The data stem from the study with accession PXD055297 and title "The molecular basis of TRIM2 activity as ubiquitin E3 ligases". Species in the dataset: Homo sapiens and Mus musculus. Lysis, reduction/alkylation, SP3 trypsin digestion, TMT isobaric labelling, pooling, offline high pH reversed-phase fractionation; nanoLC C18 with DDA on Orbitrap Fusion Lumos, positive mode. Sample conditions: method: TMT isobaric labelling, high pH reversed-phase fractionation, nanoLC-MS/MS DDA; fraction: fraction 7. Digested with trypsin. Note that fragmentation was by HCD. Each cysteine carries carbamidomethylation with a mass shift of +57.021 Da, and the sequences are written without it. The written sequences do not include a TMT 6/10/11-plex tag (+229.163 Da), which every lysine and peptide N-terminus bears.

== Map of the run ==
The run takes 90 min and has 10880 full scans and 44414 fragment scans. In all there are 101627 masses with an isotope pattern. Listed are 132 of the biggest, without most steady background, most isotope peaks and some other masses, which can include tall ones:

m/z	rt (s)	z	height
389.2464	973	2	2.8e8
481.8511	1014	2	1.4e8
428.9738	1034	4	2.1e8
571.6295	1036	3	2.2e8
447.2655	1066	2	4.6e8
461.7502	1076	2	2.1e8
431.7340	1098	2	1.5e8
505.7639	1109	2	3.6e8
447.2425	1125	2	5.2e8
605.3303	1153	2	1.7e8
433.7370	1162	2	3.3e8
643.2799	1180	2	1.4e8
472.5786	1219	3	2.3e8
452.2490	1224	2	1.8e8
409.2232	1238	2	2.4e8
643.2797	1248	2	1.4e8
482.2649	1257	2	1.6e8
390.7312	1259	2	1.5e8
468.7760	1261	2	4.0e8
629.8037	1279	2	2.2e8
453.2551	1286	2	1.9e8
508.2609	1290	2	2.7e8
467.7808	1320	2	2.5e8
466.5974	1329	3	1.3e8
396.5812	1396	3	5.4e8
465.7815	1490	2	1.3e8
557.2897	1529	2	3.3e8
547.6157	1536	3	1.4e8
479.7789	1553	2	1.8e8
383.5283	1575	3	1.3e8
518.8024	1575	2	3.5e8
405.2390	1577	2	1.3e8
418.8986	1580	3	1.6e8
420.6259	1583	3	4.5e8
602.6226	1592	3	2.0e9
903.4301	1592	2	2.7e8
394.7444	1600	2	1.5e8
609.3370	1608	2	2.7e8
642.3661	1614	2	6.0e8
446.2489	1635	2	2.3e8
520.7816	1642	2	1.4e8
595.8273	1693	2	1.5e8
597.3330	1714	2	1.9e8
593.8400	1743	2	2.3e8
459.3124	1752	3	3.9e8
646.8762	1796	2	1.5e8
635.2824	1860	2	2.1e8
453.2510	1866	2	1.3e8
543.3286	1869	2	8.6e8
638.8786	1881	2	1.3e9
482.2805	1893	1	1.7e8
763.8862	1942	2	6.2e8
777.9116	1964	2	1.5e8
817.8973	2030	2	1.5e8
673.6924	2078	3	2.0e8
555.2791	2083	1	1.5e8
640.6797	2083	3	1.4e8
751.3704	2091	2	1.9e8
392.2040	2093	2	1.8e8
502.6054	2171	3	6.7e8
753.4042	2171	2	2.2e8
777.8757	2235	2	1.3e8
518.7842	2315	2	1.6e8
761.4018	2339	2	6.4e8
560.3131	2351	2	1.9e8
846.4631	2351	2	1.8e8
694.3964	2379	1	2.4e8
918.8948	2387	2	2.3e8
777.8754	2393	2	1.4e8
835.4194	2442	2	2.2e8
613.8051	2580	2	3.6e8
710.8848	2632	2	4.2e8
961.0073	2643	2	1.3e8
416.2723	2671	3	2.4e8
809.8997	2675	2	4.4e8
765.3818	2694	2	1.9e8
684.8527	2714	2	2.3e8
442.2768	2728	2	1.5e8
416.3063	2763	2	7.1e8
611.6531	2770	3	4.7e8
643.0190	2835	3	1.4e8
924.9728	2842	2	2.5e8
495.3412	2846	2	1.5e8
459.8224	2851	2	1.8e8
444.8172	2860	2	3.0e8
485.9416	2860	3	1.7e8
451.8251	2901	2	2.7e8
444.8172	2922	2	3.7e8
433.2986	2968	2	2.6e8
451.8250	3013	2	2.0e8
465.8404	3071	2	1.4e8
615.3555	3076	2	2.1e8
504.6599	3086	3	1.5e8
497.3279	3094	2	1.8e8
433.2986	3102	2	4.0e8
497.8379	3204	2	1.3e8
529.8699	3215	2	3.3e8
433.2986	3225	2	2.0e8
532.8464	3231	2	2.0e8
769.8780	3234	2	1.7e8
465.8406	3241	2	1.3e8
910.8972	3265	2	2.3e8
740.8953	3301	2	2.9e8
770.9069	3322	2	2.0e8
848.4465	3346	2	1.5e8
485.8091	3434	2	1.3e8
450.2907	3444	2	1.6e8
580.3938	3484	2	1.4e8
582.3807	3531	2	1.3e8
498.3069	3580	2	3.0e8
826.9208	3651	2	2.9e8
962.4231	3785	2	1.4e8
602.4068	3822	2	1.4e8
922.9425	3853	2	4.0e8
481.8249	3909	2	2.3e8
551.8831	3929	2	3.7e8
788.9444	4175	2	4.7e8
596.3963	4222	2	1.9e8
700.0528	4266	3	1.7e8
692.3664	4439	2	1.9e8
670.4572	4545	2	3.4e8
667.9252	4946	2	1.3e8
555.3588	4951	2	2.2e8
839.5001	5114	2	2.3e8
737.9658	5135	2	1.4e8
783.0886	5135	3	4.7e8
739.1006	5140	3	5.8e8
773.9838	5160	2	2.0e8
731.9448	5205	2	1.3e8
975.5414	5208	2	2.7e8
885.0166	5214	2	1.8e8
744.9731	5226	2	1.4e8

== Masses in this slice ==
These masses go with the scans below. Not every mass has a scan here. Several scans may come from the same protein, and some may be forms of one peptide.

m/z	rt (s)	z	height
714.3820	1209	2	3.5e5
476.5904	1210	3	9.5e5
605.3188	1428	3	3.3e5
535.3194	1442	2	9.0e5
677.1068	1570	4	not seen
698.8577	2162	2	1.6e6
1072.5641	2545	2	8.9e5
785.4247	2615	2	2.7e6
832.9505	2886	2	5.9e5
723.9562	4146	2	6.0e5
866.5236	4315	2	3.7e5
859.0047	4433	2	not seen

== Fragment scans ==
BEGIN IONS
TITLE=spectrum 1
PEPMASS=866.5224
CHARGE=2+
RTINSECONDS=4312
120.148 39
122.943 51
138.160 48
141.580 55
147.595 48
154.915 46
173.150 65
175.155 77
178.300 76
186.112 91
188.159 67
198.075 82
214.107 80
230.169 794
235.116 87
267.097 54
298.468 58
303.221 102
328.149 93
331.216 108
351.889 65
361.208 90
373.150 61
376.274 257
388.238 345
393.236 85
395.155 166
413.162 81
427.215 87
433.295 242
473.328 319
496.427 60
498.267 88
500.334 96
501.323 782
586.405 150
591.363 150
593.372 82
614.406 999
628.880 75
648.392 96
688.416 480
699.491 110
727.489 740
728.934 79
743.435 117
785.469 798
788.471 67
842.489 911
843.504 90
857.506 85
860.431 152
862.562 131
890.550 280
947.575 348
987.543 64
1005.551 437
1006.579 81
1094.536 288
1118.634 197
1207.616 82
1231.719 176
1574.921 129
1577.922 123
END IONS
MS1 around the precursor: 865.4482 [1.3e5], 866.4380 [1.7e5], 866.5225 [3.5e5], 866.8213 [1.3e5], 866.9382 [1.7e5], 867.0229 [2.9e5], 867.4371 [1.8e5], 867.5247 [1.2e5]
Proposed sequence: TGILLYGPPGTGK
Estimated confidence: 0.99
Fragment assignments: y1 at 376.274 | y2 at 433.295 | y4 at 591.363 | y5 at 688.416 | y6 at 785.469 | y6^2 at 393.236 | y7 at 842.489 | y8 at 1005.551 | y9 at 1118.634 | y10 at 1231.719 | b1 at 331.216 | b2 at 388.238 | b3 at 501.323 | b4 at 614.406 | b5 at 727.489 | b6 at 890.550 | b7 at 947.575 | y8-H2O at 987.543 | a1 at 303.221 | a3 at 473.328 | a5 at 699.491 | a6 at 862.562 | whole tag at 230.169

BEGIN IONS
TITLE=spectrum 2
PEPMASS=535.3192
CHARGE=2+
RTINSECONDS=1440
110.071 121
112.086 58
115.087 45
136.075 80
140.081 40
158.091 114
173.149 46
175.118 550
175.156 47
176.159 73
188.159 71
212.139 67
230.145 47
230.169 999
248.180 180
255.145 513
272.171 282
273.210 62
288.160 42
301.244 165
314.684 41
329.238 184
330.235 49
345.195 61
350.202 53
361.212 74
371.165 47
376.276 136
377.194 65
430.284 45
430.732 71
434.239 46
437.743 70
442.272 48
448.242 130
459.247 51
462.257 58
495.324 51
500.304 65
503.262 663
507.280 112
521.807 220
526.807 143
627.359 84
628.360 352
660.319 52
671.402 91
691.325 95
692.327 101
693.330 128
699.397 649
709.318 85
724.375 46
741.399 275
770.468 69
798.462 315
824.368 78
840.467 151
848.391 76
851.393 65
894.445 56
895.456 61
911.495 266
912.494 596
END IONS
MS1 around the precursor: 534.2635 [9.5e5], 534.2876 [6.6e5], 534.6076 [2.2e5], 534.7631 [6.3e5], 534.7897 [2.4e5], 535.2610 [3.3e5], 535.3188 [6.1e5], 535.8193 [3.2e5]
Proposed sequence: VNGQAVPR
Estimated confidence: 0.99
Fragment assignments: y1 at 175.118 | y2 at 272.171 | y4 at 442.272 | y6 at 627.359 | y7 at 741.399 | b1 at 329.238 | b3 at 500.304 | b4 at 628.360 | b5 at 699.397 | b6 at 798.462 | y1-NH3 at 158.091 | y2-NH3 at 255.145 | y7-NH3 at 724.375 | a1 at 301.244 | a5 at 671.402 | a6 at 770.468 | precursor-NH3^2 at 526.807 | internal NGQA at 371.165 | immonium R-NH3 at 112.086 | whole tag at 230.169

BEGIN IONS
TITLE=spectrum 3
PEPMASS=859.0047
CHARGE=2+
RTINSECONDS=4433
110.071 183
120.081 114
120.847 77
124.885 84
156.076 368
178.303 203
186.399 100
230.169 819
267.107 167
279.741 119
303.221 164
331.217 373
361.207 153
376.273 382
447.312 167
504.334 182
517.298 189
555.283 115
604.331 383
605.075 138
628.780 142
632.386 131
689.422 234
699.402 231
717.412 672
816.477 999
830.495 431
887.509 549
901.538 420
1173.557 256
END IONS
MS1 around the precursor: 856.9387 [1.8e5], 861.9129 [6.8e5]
Proposed sequence: TWSLLAPSQGAK
Estimated confidence: 0.99
Fragment assignments: y1 at 376.273 | y2 at 447.312 | y3 at 504.334 | y4 at 632.386 | y6 at 816.477 | y7 at 887.509 | b1 at 331.217 | b2 at 517.298 | b3 at 604.331 | b4 at 717.412 | b5 at 830.495 | b6 at 901.538 | b4-H2O at 699.402 | a1 at 303.221 | a4 at 689.422 | whole tag at 230.169

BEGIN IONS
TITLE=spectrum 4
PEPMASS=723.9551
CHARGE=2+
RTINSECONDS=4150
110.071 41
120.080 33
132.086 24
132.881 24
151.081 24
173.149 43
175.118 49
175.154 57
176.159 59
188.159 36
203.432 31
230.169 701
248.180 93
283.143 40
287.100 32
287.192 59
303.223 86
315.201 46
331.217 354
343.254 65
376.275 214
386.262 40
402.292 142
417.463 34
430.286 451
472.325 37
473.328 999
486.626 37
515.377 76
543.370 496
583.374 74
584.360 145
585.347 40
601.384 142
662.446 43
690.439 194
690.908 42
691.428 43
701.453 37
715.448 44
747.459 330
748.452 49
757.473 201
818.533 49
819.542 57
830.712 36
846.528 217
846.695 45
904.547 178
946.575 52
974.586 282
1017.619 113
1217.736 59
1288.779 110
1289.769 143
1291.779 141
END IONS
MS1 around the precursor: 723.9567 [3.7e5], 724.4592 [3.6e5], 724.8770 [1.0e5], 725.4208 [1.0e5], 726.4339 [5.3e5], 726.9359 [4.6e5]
Proposed sequence: TVLFGVQPK
Estimated confidence: 0.99
Fragment assignments: y1 at 376.275 | y2 at 473.328 | y3 at 601.384 | y5 at 757.473 | y6 at 904.547 | y7 at 1017.619 | b1 at 331.217 | b2 at 430.286 | b3 at 543.370 | b4 at 690.439 | b5 at 747.459 | b6 at 846.528 | b7 at 974.586 | y3-H2O at 583.374 | y3-NH3 at 584.360 | a1 at 303.223 | a2 at 402.292 | a3 at 515.377 | a4 at 662.446 | a6 at 818.533 | precursor-NH3^2 at 715.448 | immonium F at 120.080 | whole tag at 230.169

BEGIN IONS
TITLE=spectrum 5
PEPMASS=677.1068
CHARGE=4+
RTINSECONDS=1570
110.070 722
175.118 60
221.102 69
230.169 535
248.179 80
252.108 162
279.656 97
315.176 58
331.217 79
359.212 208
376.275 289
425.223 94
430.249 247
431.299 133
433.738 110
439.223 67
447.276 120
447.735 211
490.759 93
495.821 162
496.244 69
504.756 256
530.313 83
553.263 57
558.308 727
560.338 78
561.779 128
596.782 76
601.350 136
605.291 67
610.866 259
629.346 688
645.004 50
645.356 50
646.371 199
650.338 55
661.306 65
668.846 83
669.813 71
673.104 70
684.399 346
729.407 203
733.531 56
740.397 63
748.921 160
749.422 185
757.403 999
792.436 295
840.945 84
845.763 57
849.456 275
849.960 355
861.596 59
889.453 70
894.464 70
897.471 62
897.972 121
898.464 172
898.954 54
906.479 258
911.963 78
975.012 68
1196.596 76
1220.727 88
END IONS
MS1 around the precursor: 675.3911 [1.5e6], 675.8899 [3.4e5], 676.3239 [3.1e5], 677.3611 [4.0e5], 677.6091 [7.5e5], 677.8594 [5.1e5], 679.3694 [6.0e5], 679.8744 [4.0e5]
Proposed sequence: EAQAQHNNSEFTEEQKK
Estimated confidence: 0.99
Fragment assignments: y1 at 376.275 | y2 at 733.531 | y3 at 861.596 | y3^2 at 431.299 | y4^2 at 495.821 | y5^2 at 560.338 | y6 at 1220.727 | y6^2 at 610.866 | y7^2 at 684.399 | y8^2 at 748.921 | y9^2 at 792.436 | y10^2 at 849.456 | y11^2 at 906.479 | y12^2 at 975.012 | y12^3 at 650.338 | b1 at 359.212 | b2 at 430.249 | b3 at 558.308 | b4 at 629.346 | b5 at 757.403 | b6 at 894.464 | b6^2 at 447.735 | b7^2 at 504.756 | b8^2 at 561.779 | b9^2 at 605.291 | b10^2 at 669.813 | y10-NH3^2 at 840.945 | y11-H2O^2 at 897.471 | y11-NH3^2 at 897.972 | b6-NH3^2 at 439.223 | b7-NH3^2 at 496.244 | b8-NH3^2 at 553.263 | b9-NH3^2 at 596.782 | b10-NH3^2 at 661.306 | a1 at 331.217 | a3 at 530.313 | a4 at 601.350 | a5 at 729.407 | internal HN at 252.108 | immonium H at 110.070 | whole tag at 230.169 | y8^2 13C at 749.422 | y10^2 13C at 849.960

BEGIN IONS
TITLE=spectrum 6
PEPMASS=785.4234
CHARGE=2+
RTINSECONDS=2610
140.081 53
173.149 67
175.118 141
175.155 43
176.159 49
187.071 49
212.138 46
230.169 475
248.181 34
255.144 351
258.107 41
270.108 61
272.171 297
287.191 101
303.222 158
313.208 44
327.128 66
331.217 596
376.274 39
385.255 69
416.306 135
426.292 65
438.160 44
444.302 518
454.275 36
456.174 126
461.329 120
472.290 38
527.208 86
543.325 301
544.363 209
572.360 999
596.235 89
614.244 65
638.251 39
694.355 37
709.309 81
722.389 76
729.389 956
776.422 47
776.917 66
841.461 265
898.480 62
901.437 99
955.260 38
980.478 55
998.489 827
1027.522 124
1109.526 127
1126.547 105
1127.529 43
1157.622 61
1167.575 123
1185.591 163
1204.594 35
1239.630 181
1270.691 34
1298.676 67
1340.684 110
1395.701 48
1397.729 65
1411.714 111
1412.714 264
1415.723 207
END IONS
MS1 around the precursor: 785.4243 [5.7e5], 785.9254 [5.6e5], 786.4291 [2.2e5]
Proposed sequence: TLQPGDGEASIPR
Estimated confidence: 0.99
Fragment assignments: y1 at 175.118 | y2 at 272.171 | y3 at 385.255 | y4 at 472.290 | y5 at 543.325 | y7 at 729.389 | y9 at 901.437 | y10 at 998.489 | y11 at 1126.547 | y12 at 1239.630 | b1 at 331.217 | b2 at 444.302 | b3 at 572.360 | b6 at 841.461 | b7 at 898.480 | b8 at 1027.522 | b10 at 1185.591 | b11 at 1298.676 | y2-NH3 at 255.144 | y4-H2O at 454.275 | y10-H2O at 980.478 | y11-NH3 at 1109.526 | b2-H2O at 426.292 | b10-H2O at 1167.575 | a1 at 303.222 | a2 at 416.306 | a3 at 544.363 | precursor-H2O^2 at 776.422 | precursor-NH3^2 at 776.917 | internal GE at 187.071 | internal GEA at 258.107 | internal PGD at 270.108 | internal PGDG at 327.128 | internal PGDGE at 456.174 | internal PGDGEA at 527.208 | whole tag at 230.169

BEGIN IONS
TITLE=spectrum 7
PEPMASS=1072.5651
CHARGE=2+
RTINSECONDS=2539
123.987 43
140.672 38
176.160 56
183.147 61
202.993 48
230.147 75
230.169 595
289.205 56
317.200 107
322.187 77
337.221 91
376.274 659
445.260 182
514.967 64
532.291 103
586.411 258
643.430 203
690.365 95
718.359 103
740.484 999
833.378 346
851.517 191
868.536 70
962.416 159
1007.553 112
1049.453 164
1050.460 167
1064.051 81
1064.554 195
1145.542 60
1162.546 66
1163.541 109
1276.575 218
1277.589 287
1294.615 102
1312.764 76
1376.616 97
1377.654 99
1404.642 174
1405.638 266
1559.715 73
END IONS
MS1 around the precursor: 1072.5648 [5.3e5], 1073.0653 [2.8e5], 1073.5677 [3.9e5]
Proposed sequence: SQSGEDESLNQPGPIK
Estimated confidence: 0.99
Fragment assignments: y1 at 376.274 | y3 at 586.411 | y4 at 643.430 | y5 at 740.484 | y6 at 868.536 | b1 at 317.200 | b2 at 445.260 | b3 at 532.291 | b5 at 718.359 | b6 at 833.378 | b7 at 962.416 | b8 at 1049.453 | b9 at 1162.546 | b10 at 1276.575 | b11 at 1404.642 | y6-NH3 at 851.517 | a1 at 289.205 | precursor-NH3^2 at 1064.051 | whole tag at 230.169 | b8 13C at 1050.460 | precursor-NH3^2 13C at 1064.554 | b10 13C at 1277.589 | b11 13C at 1405.638

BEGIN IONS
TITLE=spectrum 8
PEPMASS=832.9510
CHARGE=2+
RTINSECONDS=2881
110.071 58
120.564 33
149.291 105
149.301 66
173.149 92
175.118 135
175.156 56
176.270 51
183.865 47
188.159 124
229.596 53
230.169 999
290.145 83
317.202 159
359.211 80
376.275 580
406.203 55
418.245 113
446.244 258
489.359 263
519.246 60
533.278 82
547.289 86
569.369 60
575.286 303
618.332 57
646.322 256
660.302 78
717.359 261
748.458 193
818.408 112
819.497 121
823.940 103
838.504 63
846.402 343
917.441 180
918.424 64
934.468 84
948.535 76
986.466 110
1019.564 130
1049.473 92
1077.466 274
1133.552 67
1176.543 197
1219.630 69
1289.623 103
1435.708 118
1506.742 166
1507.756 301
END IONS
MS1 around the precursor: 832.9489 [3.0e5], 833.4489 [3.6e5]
Proposed sequence: SEEAAEACVLK
Estimated confidence: 0.99
Fragment assignments: y1 at 376.275 | y2 at 489.359 | y4 at 748.458 | y5 at 819.497 | y6 at 948.535 | y7 at 1019.564 | b1 at 317.202 | b2 at 446.244 | b3 at 575.286 | b4 at 646.322 | b5 at 717.359 | b6 at 846.402 | b7 at 917.441 | b8 at 1077.466 | b9 at 1176.543 | b10 at 1289.623 | a2 at 418.245 | a3 at 547.289 | a4 at 618.332 | a6 at 818.408 | a8 at 1049.473 | precursor-H2O^2 at 823.940 | whole tag at 230.169

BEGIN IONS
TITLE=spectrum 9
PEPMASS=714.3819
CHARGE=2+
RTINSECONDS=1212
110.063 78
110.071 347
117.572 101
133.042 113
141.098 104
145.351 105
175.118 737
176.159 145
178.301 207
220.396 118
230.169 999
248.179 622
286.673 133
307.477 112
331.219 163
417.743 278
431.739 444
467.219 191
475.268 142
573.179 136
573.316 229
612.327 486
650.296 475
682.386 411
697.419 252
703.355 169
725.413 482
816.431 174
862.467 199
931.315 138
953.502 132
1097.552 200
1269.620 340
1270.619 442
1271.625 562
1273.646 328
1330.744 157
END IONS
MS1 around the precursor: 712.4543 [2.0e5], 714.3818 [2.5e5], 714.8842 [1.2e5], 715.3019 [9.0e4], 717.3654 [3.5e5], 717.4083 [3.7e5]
Proposed sequence: TGSHIHVYER
Estimated confidence: 0.99
Fragment assignments: y1 at 175.118 | y3 at 467.219 | y5 at 703.355 | y6 at 816.431 | y7 at 953.502 | y9 at 1097.552 | b1 at 331.219 | b3 at 475.268 | b4 at 612.327 | b5 at 725.413 | b6 at 862.467 | b6^2 at 431.739 | a5 at 697.419 | immonium H at 110.071 | whole tag at 230.169

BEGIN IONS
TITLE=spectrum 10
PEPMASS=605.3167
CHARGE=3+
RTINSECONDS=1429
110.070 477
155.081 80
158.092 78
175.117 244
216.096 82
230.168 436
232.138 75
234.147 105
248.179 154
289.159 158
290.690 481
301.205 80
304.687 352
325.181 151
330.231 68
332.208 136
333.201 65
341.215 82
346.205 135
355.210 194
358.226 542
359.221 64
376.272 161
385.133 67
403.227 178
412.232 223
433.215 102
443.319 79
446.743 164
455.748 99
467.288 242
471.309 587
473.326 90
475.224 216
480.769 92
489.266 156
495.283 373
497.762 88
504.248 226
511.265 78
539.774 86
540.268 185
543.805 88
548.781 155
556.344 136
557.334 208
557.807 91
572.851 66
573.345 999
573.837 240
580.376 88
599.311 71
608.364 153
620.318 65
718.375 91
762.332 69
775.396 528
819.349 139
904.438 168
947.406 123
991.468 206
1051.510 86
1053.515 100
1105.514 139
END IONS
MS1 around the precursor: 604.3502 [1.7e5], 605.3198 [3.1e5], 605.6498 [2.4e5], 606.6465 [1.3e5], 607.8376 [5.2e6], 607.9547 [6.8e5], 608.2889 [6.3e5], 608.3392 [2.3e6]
Proposed sequence: QLHTNSEGITASNGR
Estimated confidence: 0.99
Fragment assignments: y1 at 175.117 | y2 at 232.138 | y4 at 433.215 | y5 at 504.248 | y7 at 718.375 | y8 at 775.396 | y9 at 904.438 | y10 at 991.468 | y11 at 1105.514 | b1 at 358.226 | b2 at 471.309 | b3 at 608.364 | b3^2 at 304.687 | b4^2 at 355.210 | b5^2 at 412.232 | b6^2 at 455.748 | b8^2 at 548.781 | y1-NH3 at 158.092 | b4-H2O^2 at 346.205 | b5-H2O^2 at 403.227 | b6-H2O^2 at 446.743 | b7-H2O^2 at 511.265 | b8-H2O^2 at 539.774 | b8-NH3^2 at 540.268 | a1 at 330.231 | a2 at 443.319 | a3 at 580.376 | precursor-H2O^3 at 599.311 | internal TN at 216.096 | immonium H at 110.070 | whole tag at 230.168

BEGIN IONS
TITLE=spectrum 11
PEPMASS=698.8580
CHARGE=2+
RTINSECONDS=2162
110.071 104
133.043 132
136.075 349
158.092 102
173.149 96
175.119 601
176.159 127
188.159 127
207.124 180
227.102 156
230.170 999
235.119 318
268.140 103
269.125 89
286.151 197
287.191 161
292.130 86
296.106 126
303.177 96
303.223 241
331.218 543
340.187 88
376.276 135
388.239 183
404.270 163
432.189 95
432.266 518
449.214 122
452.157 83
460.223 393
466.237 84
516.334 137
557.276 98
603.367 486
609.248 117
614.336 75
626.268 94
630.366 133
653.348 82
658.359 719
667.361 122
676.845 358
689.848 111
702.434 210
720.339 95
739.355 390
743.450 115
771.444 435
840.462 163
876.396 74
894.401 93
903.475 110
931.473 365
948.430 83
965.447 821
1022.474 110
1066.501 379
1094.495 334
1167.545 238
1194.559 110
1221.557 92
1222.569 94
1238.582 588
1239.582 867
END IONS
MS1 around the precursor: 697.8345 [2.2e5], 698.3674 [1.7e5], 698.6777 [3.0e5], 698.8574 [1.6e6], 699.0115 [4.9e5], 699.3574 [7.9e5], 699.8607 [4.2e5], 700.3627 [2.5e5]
Proposed sequence: TTPEICYQR
Estimated confidence: 0.99
Fragment assignments: y1 at 175.119 | y2 at 303.177 | y3 at 466.237 | y4 at 626.268 | y5 at 739.355 | y7 at 965.447 | y8 at 1066.501 | b1 at 331.218 | b2 at 432.266 | b4 at 658.359 | b5 at 771.444 | b6 at 931.473 | y1-NH3 at 158.092 | y2-NH3 at 286.151 | y3-NH3 at 449.214 | y4-NH3 at 609.248 | y7-NH3 at 948.430 | a1 at 303.223 | a2 at 404.270 | a4 at 630.366 | a5 at 743.450 | a6 at 903.475 | precursor-H2O^2 at 689.848 | internal PE at 227.102 | internal YQ at 292.130 | internal PEI at 340.187 | internal CYQ at 452.157 | immonium C(cam) at 133.043 | immonium Y at 136.075 | whole tag at 230.170

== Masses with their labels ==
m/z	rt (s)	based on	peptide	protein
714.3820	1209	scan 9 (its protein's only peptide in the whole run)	TGSHIHVYER	Pigb (rests on one peptide)
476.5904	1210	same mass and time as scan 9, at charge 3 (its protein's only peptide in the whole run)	TGSHIHVYER	Pigb (rests on one peptide)
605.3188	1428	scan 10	QLHTNSEGITASNGR	Pex1
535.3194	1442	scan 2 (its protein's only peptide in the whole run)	VNGQAVPR	Rngtt (rests on one peptide)
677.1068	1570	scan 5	EAQAQHNNSEFTEEQKK	Aida
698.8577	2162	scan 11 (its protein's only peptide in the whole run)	TTPEICYQR	Tk2 (rests on one peptide)
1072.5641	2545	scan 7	SQSGEDESLNQPGPIK	Pex1
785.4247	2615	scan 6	TLQPGDGEASIPR	Megf8
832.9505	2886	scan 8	SEEAAEACVLK	Pex1
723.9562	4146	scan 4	TVLFGVQPK	Megf8
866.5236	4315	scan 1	TGILLYGPPGTGK	Pex1
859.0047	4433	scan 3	TWSLLAPSQGAK	Megf8

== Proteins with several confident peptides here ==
- Scans 1, 7, 8 and 10: 4 peptides of Peroxisomal ATPase PEX1 (Pex1, Q5BL07). These scans cover residues 217-231, 374-384, 876-888 and 1210-1225 of its 1284 residues.
- Scans 3, 4 and 6: 3 peptides of Multiple epidermal growth factor-like domains protein 8 (Megf8, P60882). These scans cover residues 1714-1725, 1885-1897 and 2419-2427 of its 2789 residues.